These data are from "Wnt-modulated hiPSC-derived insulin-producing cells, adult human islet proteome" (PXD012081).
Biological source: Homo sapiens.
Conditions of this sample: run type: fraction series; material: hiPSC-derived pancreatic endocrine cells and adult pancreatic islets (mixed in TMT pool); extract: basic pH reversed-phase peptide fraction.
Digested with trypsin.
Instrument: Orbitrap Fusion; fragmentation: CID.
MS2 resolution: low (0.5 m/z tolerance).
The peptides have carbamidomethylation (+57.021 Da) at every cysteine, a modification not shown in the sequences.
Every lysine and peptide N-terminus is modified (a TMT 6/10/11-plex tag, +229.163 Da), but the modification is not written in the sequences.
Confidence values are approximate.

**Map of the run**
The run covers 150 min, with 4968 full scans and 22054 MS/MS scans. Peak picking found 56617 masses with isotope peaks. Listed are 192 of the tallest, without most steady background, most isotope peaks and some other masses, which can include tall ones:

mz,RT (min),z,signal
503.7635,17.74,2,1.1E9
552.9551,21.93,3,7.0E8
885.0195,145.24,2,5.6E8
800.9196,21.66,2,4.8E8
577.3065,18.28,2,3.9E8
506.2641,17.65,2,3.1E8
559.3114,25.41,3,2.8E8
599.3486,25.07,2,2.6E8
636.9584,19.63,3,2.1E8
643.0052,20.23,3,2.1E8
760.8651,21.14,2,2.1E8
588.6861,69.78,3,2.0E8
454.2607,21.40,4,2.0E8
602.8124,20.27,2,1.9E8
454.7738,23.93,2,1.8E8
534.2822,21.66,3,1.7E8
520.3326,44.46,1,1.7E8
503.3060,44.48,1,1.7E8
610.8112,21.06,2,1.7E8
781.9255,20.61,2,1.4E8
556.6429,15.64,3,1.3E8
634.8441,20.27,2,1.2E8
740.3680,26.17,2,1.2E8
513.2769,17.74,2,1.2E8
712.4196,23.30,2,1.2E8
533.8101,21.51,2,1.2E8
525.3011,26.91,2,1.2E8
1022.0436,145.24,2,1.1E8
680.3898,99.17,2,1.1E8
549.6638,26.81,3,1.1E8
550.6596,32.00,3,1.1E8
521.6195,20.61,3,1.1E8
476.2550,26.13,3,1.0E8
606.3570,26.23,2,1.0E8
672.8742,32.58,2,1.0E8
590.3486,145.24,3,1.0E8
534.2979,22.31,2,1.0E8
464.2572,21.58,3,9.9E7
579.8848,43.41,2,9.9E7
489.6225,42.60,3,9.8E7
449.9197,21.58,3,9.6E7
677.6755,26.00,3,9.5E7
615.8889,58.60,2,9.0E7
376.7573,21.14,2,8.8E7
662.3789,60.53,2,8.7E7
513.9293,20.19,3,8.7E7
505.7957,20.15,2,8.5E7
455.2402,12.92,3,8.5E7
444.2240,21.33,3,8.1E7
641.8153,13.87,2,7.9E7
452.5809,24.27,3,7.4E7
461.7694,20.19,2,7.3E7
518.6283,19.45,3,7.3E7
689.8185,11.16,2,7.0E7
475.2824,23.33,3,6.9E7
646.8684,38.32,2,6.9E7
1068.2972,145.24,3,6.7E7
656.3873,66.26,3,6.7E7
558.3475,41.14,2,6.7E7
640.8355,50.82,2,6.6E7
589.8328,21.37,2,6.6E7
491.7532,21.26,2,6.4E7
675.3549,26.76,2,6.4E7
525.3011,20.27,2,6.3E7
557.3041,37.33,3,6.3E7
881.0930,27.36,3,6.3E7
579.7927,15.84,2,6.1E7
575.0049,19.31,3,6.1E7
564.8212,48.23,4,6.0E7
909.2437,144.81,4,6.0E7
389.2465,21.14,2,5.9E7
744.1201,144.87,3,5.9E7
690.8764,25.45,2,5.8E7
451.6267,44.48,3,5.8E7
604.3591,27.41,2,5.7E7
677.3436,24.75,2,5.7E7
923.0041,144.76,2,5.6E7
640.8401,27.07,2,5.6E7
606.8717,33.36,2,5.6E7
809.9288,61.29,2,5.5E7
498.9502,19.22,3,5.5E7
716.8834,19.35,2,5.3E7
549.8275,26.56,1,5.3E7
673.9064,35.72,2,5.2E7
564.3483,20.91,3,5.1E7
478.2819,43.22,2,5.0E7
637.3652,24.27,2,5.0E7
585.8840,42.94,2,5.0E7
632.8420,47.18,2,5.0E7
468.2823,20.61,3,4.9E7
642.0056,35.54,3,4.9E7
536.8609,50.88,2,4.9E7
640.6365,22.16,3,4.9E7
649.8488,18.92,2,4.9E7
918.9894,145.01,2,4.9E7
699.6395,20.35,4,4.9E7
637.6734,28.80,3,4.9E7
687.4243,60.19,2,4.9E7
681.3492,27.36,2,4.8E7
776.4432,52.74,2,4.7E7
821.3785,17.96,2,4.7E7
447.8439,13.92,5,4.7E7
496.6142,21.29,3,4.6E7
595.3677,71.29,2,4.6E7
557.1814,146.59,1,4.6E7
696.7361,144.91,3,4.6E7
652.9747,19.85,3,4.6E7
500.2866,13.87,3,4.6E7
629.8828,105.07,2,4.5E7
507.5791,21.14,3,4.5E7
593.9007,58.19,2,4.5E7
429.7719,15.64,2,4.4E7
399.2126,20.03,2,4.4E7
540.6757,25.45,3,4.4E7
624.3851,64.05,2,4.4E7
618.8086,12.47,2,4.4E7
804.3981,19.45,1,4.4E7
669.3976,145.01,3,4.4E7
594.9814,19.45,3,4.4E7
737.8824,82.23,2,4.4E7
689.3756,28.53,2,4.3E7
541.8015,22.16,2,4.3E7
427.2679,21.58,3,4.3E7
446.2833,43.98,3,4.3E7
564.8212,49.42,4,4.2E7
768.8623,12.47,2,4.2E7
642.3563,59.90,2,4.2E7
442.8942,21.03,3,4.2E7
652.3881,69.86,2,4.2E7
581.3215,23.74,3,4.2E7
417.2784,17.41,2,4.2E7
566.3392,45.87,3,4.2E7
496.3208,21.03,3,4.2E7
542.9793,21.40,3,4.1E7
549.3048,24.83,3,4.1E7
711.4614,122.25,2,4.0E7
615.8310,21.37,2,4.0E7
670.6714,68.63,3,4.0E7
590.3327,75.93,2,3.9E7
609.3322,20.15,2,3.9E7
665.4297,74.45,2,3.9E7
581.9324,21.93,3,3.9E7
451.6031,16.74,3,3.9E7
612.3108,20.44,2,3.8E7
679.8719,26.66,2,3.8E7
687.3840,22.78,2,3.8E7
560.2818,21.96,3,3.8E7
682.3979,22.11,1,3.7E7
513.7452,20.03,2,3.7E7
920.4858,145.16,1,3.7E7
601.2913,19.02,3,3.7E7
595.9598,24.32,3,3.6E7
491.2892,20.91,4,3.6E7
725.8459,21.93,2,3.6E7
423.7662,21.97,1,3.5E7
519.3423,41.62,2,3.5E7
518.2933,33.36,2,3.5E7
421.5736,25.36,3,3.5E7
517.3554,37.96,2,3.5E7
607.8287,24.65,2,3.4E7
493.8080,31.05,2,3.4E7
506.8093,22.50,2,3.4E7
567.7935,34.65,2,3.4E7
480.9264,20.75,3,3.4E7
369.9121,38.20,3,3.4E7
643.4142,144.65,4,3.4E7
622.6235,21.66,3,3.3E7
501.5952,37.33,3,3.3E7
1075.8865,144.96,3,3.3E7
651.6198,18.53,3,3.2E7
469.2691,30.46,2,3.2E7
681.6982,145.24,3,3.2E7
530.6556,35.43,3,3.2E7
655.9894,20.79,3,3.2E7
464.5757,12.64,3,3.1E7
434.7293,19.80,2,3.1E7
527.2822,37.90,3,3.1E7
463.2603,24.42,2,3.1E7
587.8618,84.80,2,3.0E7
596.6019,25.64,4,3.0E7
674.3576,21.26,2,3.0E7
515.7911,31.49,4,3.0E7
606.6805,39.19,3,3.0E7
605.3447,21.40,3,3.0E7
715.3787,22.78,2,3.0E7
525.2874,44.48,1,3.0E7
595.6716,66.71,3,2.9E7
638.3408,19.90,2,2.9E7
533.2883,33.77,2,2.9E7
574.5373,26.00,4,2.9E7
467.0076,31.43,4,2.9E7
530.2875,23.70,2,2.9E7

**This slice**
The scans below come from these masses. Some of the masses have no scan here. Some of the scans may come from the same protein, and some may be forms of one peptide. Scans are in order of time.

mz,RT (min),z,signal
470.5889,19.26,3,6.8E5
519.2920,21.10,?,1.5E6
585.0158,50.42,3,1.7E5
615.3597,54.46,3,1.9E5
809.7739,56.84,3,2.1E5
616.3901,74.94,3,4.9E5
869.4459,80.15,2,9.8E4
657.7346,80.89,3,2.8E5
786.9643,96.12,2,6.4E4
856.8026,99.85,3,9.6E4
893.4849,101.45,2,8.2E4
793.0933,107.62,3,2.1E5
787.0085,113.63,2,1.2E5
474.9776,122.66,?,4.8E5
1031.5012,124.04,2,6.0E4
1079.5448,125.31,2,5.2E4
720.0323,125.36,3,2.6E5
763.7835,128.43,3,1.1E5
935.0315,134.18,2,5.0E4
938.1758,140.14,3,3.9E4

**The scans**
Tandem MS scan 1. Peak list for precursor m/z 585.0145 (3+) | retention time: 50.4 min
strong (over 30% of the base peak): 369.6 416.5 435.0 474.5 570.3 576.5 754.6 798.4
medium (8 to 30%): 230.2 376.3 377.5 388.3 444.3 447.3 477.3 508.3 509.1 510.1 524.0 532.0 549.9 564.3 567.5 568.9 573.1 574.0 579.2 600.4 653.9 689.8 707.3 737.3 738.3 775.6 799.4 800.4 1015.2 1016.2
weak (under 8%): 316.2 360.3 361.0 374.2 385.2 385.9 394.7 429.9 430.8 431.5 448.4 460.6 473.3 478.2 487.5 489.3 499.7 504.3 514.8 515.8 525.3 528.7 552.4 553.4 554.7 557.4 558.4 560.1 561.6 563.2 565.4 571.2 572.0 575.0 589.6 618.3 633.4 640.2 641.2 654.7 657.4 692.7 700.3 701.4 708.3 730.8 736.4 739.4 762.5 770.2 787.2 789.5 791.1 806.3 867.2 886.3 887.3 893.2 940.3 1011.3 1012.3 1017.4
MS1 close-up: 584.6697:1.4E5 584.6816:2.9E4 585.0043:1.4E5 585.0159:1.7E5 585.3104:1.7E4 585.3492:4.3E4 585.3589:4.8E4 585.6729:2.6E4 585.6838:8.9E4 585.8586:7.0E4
Assignment: KCLSVMEAK, confident, 99%
What each peak is: 376.3 y1, 447.3 y2 or y6++, 474.5 b4++, 524.0 b5++, 576.5 y3, 579.2 precursor-H2O+++, 653.9 b7++, 689.8 b8++, 707.3 y4, 708.3 y4 isotope

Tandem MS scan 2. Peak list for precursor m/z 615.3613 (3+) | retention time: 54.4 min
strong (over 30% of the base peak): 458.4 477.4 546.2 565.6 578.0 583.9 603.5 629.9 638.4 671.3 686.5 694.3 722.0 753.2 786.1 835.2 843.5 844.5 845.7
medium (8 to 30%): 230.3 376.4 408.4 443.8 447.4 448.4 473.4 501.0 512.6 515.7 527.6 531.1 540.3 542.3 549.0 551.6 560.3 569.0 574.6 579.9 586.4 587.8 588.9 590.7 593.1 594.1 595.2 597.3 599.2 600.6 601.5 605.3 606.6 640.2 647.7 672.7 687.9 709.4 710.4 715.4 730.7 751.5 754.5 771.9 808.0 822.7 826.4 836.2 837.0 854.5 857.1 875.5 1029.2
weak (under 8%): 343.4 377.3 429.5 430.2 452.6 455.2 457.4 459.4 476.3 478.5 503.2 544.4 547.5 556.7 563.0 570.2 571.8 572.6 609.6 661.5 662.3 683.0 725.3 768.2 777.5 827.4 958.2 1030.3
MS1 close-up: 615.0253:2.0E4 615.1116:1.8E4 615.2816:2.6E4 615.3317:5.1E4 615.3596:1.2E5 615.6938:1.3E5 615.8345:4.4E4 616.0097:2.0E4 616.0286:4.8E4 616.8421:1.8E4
Assignment: LDKANEEIAQVR, confident, 99%
What each peak is: 343.4 b1, 408.4 b3++, 443.8 b4++, 455.2 y4-H2O, 458.4 b2, 459.4 b2 isotope, 473.4 y4, 501.0 b5++, 565.6 b6++, 586.4 y5, 609.6 precursor-H2O+++, 629.9 b7++, 686.5 b8++, 694.3 y10++, 715.4 y6, 722.0 b9++, 751.5 y11++, 786.1 b10++, 844.5 y7

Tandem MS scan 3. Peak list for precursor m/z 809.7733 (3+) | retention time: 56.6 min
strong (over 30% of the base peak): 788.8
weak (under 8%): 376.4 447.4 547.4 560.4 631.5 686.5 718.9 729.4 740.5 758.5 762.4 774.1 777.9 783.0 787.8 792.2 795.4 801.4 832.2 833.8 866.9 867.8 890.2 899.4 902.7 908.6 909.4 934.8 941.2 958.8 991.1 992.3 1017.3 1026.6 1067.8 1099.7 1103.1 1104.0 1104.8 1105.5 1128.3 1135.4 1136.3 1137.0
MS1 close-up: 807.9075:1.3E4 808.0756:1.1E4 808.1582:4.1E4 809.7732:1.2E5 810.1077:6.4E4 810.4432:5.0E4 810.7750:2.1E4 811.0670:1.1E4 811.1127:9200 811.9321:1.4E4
Assignment: TTDM[Oxidation]APSKETEMALAK, confident, 99%
What each peak is: 547.4 b3, 832.2 y11++, 941.2 y13++, 991.1 b14++

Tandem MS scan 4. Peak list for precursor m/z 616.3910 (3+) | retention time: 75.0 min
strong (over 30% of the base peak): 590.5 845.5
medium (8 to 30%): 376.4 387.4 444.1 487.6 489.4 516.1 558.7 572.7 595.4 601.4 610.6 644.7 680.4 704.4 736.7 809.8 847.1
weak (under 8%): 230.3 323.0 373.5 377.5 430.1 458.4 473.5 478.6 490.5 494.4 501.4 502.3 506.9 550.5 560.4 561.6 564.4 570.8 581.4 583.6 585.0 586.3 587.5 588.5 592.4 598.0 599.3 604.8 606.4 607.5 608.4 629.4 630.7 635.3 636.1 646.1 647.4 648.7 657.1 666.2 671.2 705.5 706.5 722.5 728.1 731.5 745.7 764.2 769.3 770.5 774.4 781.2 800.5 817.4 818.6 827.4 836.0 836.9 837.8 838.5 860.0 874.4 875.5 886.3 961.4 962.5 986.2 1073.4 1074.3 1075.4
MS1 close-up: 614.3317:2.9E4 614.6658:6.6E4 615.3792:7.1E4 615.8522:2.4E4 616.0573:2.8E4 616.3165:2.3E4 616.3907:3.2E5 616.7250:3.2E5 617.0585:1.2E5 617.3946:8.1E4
Assignment: GKELSGLGSALK, confident, 99%
What each peak is: 376.4 y1, 377.5 y1 isotope, 387.4 b3++, 444.1 b4++, 487.6 b5++, 489.4 y2, 490.5 y2 isotope, 516.1 b6++, 560.4 y3, 561.6 y3 isotope, 572.7 b7++, 601.4 b8++, 610.6 precursor-H2O+++, 644.7 b9++, 647.4 y4, 680.4 b10++, 704.4 y5, 705.5 y5 isotope, 736.7 b11++, 817.4 y6, 818.6 y6 isotope

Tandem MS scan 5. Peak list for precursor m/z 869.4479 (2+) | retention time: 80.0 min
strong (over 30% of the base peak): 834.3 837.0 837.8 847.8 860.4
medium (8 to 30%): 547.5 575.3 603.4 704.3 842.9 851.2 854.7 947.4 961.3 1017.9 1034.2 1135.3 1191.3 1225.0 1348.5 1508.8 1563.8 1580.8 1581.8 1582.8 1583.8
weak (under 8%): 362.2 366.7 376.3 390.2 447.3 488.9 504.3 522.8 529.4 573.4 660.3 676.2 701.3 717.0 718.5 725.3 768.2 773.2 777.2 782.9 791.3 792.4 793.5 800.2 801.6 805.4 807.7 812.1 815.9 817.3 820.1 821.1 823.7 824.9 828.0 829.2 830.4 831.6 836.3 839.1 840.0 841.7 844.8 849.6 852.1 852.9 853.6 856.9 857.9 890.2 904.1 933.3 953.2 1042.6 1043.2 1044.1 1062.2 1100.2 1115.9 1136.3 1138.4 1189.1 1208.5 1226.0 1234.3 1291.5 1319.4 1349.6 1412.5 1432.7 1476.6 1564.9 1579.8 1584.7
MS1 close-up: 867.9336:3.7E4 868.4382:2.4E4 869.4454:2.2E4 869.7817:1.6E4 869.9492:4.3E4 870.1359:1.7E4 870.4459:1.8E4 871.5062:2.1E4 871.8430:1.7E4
Assignment: CGGVTSGLTEQLMR, confident, 99%
What each peak is: 362.2 a1, 390.2 b1, 447.3 b2, 504.3 b3, 575.3 a4, 603.4 b4, 704.3 b5, 773.2 b6-H2O, 777.2 y6, 791.3 b6, 792.4 b6 isotope, 830.4 b7-H2O, 860.4 precursor-H2O++, 890.2 y7, 947.4 y8, 961.3 b8, 1034.2 y9, 1135.3 y10, 1136.3 y10 isotope, 1191.3 b10, 1319.4 b11, 1348.5 y13, 1349.6 y13 isotope, 1432.7 b12, 1563.8 b13, 1564.9 b13 isotope

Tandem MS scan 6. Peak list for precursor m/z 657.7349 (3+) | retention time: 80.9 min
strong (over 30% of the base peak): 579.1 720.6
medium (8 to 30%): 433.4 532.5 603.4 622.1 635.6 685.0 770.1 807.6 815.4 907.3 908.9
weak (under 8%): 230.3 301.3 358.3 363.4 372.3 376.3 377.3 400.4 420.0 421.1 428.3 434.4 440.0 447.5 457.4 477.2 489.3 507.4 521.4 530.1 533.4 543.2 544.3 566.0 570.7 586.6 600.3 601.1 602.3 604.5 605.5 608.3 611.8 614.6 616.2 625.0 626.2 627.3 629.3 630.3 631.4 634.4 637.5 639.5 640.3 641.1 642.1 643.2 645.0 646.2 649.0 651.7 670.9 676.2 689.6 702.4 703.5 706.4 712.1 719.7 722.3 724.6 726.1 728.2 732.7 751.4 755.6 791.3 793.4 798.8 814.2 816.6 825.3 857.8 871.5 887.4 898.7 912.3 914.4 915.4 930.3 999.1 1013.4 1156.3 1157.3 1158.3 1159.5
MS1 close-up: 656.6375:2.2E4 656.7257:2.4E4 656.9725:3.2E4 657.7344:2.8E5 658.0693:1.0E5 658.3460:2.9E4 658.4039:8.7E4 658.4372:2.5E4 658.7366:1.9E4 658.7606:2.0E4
Assignment: QYKYDLVAVGK, confident, 99%
What each peak is: 376.3 y1, 377.3 y1 isotope, 433.4 y2, 434.4 y2 isotope, 532.5 y3, 533.4 y3 isotope, 579.1 b5++, 603.4 y4, 604.5 y4 isotope, 635.6 b6++, 685.0 b7++, 702.4 y5, 703.5 y5 isotope, 720.6 b8++, 726.1 y9++, 770.1 b9++, 807.6 y10++, 815.4 y6, 816.6 y6 isotope

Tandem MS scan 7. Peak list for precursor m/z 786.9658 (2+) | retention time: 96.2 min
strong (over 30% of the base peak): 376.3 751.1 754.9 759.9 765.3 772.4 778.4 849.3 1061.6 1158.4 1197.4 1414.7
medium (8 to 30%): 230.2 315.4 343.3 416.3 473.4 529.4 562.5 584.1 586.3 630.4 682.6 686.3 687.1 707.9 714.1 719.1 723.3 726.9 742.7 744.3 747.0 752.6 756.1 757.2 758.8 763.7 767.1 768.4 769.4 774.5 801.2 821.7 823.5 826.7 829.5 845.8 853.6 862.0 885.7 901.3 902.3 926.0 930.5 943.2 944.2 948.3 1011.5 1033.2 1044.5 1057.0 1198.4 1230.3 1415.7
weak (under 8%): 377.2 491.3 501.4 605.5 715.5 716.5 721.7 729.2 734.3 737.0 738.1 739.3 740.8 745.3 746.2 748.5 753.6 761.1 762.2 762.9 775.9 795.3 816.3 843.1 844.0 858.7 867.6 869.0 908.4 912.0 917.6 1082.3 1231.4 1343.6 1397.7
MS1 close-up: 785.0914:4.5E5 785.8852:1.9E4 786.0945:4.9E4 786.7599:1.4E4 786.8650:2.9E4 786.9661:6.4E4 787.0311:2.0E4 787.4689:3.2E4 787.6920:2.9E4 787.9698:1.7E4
Assignment: LWTNGPIADK, fairly confident, 90%
What each peak is: 343.3 b1, 376.3 y1, 377.2 y1 isotope, 491.3 y2, 501.4 a2, 529.4 b2, 630.4 b3, 716.5 a4, 744.3 b4, 745.3 b4 isotope, 772.4 y5, 801.2 b5, 829.5 y6, 1011.5 b7, 1044.5 y8, 1082.3 b8, 1197.4 b9, 1198.4 b9 isotope, 1230.3 y9, 1231.4 y9 isotope

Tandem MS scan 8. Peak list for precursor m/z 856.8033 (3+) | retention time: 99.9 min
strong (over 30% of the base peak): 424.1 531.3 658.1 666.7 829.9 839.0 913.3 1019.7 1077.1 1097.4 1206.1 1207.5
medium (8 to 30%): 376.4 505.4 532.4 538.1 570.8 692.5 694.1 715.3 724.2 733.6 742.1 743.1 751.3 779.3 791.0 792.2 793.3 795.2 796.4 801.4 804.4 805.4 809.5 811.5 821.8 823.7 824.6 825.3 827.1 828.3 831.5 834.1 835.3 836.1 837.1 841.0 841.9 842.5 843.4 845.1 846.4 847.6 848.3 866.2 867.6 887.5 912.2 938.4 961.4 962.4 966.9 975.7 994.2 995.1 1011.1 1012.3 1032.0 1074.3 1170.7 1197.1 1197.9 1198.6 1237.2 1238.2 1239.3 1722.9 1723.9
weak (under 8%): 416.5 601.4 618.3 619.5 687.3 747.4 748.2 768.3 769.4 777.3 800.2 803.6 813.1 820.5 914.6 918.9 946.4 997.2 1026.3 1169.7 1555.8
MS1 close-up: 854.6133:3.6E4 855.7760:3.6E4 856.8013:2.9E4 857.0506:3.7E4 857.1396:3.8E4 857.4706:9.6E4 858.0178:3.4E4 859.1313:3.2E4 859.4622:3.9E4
Assignment: WDYTAQQDQELDIKK, confident, 99%
What each peak is: 376.4 y1, 424.1 y3++, 531.3 b2, 532.4 b2 isotope, 538.1 y5++, 666.7 y7++, 694.1 b3, 724.2 y8++, 733.6 y2, 777.3 b4-H2O, 795.2 b4, 804.4 b11++, 846.4 y3, 848.3 b5-H2O, 866.2 b5, 887.5 y11++, 918.9 b13++, 938.4 y12++, 961.4 y4, 962.4 y4 isotope, 1019.7 y13++, 1077.1 y14++, 1097.4 b14++, 1722.9 b12, 1723.9 b12 isotope

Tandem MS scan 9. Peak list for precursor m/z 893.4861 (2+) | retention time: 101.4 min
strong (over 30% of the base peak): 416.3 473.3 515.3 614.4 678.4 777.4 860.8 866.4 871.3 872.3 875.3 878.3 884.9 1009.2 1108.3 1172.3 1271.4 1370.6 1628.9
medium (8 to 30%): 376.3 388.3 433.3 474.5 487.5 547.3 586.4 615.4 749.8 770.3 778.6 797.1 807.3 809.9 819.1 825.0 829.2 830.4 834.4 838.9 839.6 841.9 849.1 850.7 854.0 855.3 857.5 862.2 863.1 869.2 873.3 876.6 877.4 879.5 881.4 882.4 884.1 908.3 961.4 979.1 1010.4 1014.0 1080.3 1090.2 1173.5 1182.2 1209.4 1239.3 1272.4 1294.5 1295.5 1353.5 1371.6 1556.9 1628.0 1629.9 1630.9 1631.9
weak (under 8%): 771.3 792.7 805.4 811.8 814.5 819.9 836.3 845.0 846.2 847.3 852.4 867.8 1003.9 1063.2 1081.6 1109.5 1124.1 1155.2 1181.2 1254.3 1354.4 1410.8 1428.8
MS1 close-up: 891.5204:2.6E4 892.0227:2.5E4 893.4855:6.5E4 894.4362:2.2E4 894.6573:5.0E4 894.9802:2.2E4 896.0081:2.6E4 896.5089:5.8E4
Assignment: WVVYTTEMNGK, confident, 99%
What each peak is: 376.3 y1, 388.3 a1, 416.3 b1, 433.3 y2, 515.3 b2, 547.3 y3, 586.4 a3 or y8++, 614.4 b3, 615.4 b3 isotope, 678.4 y4, 777.4 b4, 778.6 b4 isotope, 807.3 y5, 878.3 b5, 879.5 b5 isotope, 908.3 y6, 961.4 b6-H2O, 1009.2 y7, 1010.4 y7 isotope, 1108.3 b7, 1109.5 b7 isotope, 1172.3 y8, 1239.3 b8, 1271.4 y9, 1272.4 y9 isotope, 1353.5 b9, 1354.4 b9 isotope, 1370.6 y10, 1371.6 y10 isotope, 1410.8 b10

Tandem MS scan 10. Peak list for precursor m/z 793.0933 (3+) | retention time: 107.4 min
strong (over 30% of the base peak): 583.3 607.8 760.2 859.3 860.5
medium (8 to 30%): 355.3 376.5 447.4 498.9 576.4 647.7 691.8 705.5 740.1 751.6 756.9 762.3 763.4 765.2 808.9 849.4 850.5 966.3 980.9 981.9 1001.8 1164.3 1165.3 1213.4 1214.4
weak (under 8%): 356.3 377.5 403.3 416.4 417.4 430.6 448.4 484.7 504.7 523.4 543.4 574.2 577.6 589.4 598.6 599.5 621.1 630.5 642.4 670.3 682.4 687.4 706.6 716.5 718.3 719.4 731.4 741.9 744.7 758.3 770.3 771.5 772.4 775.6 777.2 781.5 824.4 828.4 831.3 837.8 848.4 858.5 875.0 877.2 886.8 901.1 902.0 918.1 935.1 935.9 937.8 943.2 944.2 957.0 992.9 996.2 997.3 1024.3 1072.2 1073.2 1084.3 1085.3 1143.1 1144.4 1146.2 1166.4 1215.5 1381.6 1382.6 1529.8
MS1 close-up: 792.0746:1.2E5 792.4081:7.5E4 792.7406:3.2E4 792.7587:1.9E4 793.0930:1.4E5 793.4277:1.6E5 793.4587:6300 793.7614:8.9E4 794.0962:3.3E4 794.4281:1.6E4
Assignment: LSLSTGAPQEPAFSGEEAK, confident, 99%
What each peak is: 376.5 y1, 377.5 y1 isotope, 447.4 y2, 448.4 y2 isotope, 498.9 y7++, 543.4 b3, 576.4 y3, 577.6 y3 isotope, 583.3 y9++, 630.5 b4, 647.7 y10++, 687.4 y4-H2O, 691.8 b12++, 705.5 y4, 706.6 y4 isotope, 731.4 b5, 760.2 y12++, 762.3 y5, 763.4 y5 isotope, 765.2 b13++, 808.9 b14++, 849.4 y6, 850.5 y6 isotope, 859.3 b7, 860.5 b7 isotope, 918.1 y16++, 966.3 b17++, 1001.8 b18++, 1164.3 y9, 1165.3 y9 isotope, 1213.4 b10, 1214.4 b10 isotope, 1381.6 b12

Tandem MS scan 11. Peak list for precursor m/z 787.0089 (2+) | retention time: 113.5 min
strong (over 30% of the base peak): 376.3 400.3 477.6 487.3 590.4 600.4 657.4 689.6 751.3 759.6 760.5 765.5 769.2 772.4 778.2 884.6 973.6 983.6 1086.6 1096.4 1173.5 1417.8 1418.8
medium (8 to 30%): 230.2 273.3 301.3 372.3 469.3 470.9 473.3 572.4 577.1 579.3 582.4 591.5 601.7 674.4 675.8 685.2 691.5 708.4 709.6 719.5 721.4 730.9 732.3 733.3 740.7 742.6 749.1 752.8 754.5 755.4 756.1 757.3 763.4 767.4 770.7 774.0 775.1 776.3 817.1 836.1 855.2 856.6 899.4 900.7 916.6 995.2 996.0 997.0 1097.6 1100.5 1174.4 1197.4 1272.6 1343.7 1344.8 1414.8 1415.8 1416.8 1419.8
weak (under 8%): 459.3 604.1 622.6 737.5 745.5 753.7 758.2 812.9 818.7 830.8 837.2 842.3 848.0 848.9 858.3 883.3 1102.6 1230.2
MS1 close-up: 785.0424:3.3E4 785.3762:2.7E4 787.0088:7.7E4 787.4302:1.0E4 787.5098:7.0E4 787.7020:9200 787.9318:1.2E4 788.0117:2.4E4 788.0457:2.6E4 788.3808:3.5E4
Assignment: AVSLGQVVITK, confident, 99%
What each peak is: 273.3 a1, 301.3 b1, 372.3 a2, 376.3 y1, 400.3 b2, 469.3 b3-H2O, 487.3 b3, 572.4 a4 or y3-H2O, 582.4 b4-H2O, 590.4 y3, 591.5 y3 isotope, 600.4 b4, 657.4 b5, 689.6 y4, 767.4 b6-H2O, 778.2 precursor-H2O++, 856.6 a7, 884.6 b7, 916.6 y6, 973.6 y7, 983.6 b8, 1086.6 y8

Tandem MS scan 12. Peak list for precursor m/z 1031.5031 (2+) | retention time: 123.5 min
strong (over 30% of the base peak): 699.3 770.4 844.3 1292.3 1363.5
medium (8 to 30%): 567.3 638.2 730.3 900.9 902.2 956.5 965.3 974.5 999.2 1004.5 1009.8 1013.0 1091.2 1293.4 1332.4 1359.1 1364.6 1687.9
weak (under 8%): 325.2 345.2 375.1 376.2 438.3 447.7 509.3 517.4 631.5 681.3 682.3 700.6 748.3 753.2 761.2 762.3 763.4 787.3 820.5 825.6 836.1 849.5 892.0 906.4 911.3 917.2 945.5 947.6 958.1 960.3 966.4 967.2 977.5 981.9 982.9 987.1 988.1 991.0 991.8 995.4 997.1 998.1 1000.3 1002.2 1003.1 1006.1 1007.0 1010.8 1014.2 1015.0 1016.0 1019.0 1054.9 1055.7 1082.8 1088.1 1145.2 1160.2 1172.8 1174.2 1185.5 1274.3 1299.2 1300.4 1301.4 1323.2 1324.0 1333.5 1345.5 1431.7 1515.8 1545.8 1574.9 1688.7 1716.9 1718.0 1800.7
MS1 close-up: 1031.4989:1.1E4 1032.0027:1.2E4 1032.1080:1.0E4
Assignment: DATNVGDEGGFAPNILEN, confident, 99%
What each peak is: 345.2 b1, 375.1 y3, 681.3 y6-H2O, 682.3 y6-NH3, 699.3 y6, 730.3 b5, 753.2 y7-NH3, 770.4 y7, 787.3 b6, 902.2 b7, 956.5 y9-H2O, 974.5 y9, 1292.3 b11, 1293.4 b11 isotope, 1332.4 y13, 1333.5 y13 isotope, 1345.5 b12-H2O, 1363.5 b12, 1364.6 b12 isotope, 1431.7 y14, 1687.9 b15, 1688.7 b15 isotope, 1800.7 b16

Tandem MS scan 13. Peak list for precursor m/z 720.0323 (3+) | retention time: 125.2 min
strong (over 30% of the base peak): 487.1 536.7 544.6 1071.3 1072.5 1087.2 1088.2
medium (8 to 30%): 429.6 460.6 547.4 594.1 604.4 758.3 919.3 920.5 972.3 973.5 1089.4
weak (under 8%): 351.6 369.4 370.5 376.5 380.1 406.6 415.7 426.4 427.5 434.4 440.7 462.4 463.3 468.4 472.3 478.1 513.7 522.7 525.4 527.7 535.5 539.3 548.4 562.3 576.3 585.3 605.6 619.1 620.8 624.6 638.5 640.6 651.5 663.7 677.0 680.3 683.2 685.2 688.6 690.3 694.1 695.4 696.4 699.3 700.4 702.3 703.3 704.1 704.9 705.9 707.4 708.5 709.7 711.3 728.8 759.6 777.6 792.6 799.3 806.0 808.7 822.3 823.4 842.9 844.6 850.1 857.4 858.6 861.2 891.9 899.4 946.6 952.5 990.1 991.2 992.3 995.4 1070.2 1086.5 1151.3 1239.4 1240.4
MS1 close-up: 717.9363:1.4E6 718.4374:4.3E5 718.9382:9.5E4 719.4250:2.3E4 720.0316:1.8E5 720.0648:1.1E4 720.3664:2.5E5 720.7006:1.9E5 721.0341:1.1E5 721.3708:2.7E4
Assignment: GFIGPGVDVPAPDMNTGER, confident, 99%
What each peak is: 460.6 y8++, 536.7 b9++, 544.6 y10++, 547.4 b3, 548.4 b3 isotope, 594.1 y11++, 604.4 b4, 605.6 b4 isotope, 707.4 y6, 758.3 b6, 857.4 b7, 919.3 y8, 972.3 b8, 1071.3 b9, 1087.2 y10, 1088.2 y10 isotope

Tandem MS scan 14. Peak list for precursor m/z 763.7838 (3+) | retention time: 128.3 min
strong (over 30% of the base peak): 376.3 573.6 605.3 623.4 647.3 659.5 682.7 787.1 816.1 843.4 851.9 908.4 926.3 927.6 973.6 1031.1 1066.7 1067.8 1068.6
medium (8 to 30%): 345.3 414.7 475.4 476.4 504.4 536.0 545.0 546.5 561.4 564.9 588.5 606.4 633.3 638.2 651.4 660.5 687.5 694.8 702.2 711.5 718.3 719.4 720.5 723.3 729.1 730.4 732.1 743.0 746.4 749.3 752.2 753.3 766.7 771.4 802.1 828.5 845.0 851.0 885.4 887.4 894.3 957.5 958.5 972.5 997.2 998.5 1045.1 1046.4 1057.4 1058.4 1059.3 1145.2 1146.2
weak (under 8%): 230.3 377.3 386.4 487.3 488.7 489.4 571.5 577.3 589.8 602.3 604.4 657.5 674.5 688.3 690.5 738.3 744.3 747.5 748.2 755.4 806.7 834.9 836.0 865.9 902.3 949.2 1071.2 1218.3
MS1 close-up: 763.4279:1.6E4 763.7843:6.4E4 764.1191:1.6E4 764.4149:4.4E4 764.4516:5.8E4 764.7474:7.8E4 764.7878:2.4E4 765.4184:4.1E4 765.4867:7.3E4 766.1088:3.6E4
Assignment: DMELPTEKEVALVK, confident, 99%
What each peak is: 345.3 b1, 376.3 y1, 377.3 y1 isotope, 475.4 y2, 571.5 y3-NH3, 577.3 a3, 588.5 y3, 605.3 b3, 606.4 b3 isotope, 623.4 y7++, 659.5 y4, 687.5 y8++, 690.5 a4, 702.2 b8++, 718.3 b4, 719.4 b4 isotope, 738.3 y9++, 766.7 b9++, 816.1 b10++, 843.4 y11++, 851.9 b11++, 908.4 b12++, 957.5 b13++

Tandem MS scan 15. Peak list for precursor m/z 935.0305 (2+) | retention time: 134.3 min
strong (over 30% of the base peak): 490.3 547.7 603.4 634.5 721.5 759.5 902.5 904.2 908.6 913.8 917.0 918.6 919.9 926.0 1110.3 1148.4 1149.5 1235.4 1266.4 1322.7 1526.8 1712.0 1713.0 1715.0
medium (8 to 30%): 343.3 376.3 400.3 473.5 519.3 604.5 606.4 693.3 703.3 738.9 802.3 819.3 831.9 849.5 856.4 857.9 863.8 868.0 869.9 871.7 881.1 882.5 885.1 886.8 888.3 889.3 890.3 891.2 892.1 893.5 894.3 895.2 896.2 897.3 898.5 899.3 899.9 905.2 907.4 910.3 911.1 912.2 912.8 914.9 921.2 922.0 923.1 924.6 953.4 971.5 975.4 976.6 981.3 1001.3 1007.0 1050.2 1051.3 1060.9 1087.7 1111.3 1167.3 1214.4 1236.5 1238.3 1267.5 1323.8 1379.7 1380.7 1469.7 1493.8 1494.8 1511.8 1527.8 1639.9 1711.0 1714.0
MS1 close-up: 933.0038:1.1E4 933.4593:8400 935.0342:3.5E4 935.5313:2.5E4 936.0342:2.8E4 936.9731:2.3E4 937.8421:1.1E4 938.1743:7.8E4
Assignment: LGFSSPYEGVLNK, confident, 99%
What each peak is: 343.3 b1, 376.3 y1, 400.3 b2, 490.3 y2, 519.3 a3, 603.4 y3, 604.5 y3 isotope, 606.4 a4, 634.5 b4, 693.3 a5, 703.3 b5-H2O, 721.5 b5, 759.5 y5, 888.3 y6, 889.3 y6 isotope, 926.0 precursor-H2O++, 1148.4 y8, 1149.5 y8 isotope, 1235.4 y9, 1236.5 y9 isotope, 1266.4 b10, 1267.5 b10 isotope, 1322.7 y10, 1323.8 y10 isotope, 1379.7 b11, 1380.7 b11 isotope, 1469.7 y11, 1493.8 b12, 1494.8 b12 isotope, 1526.8 y12, 1527.8 y12 isotope

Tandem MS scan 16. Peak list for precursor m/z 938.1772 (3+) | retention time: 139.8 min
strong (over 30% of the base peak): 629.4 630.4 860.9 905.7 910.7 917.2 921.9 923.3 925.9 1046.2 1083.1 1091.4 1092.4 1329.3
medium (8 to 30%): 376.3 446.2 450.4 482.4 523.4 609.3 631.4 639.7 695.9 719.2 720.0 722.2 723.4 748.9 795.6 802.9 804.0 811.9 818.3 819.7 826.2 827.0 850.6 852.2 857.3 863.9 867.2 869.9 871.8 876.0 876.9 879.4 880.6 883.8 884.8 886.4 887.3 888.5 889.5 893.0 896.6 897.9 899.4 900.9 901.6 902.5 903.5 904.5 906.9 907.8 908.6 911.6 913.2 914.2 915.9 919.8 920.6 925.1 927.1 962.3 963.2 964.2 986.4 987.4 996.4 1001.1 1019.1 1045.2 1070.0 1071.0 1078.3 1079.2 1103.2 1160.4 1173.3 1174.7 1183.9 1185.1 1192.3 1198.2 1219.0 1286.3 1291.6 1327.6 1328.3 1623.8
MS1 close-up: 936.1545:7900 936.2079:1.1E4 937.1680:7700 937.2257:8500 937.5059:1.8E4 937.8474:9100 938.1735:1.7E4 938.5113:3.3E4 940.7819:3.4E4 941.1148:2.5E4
Assignment: VKLDHDGAILDVDEDDVEK, doubtful, 20%; or TDYIPLLDVDEKTGN[Deamidated]SESK, doubtful, 10%; or TDYIPLLDVDEKTGNSESK via the M+1 peak, doubtful, 5%
What each peak is for the leading candidate: 376.3 y1, 482.4 y6++, 795.6 y12++, 896.6 b4-H2O, 925.9 b13++

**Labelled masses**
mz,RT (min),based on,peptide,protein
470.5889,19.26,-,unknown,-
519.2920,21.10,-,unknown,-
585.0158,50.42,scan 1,KCLSVMEAK,AARS1
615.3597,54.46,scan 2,LDKANEEIAQVR,TACC1
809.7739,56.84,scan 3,TTDM[Oxidation]APSKETEMALAK,MAP4
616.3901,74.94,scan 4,GKELSGLGSALK,ACADVL
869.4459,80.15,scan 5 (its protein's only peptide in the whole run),CGGVTSGLTEQLMR,TIA1 (rests on one peptide)
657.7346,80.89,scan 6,QYKYDLVAVGK,GPAA1
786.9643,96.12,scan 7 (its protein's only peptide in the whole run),LWTNGPIADK,CTRC (rests on one peptide)
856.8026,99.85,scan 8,WDYTAQQDQELDIKK,NCK2
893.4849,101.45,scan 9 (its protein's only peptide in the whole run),WVVYTTEMNGK,NDUFA12 (rests on one peptide)
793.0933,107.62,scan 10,LSLSTGAPQEPAFSGEEAK,KDM4B
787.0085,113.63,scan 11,AVSLGQVVITK,KDM4B
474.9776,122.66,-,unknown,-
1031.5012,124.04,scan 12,DATNVGDEGGFAPNILEN,ENO1 (or a close relative)
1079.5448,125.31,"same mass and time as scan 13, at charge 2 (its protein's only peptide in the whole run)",GFIGPGVDVPAPDMNTGER,GLUD2 (rests on one peptide)
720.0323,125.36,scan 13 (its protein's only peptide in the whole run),GFIGPGVDVPAPDMNTGER,GLUD2 (rests on one peptide)
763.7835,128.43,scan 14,DMELPTEKEVALVK,MAP4
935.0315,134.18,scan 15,LGFSSPYEGVLNK,MYO9B
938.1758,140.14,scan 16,VKLDHDGAILDVDEDDVEK (only a guess),-

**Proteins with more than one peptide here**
- Scans 3 and 14: 2 peptides of Microtubule-associated protein 4 (MAP4, P27816). These scans cover residues 247-262 and 305-318 of its 1152 residues.
- Scans 10 and 11: 2 peptides of Lysine-specific demethylase 4B (KDM4B, O94953). These scans cover residues 918-928 and 1038-1056 of its 1096 residues.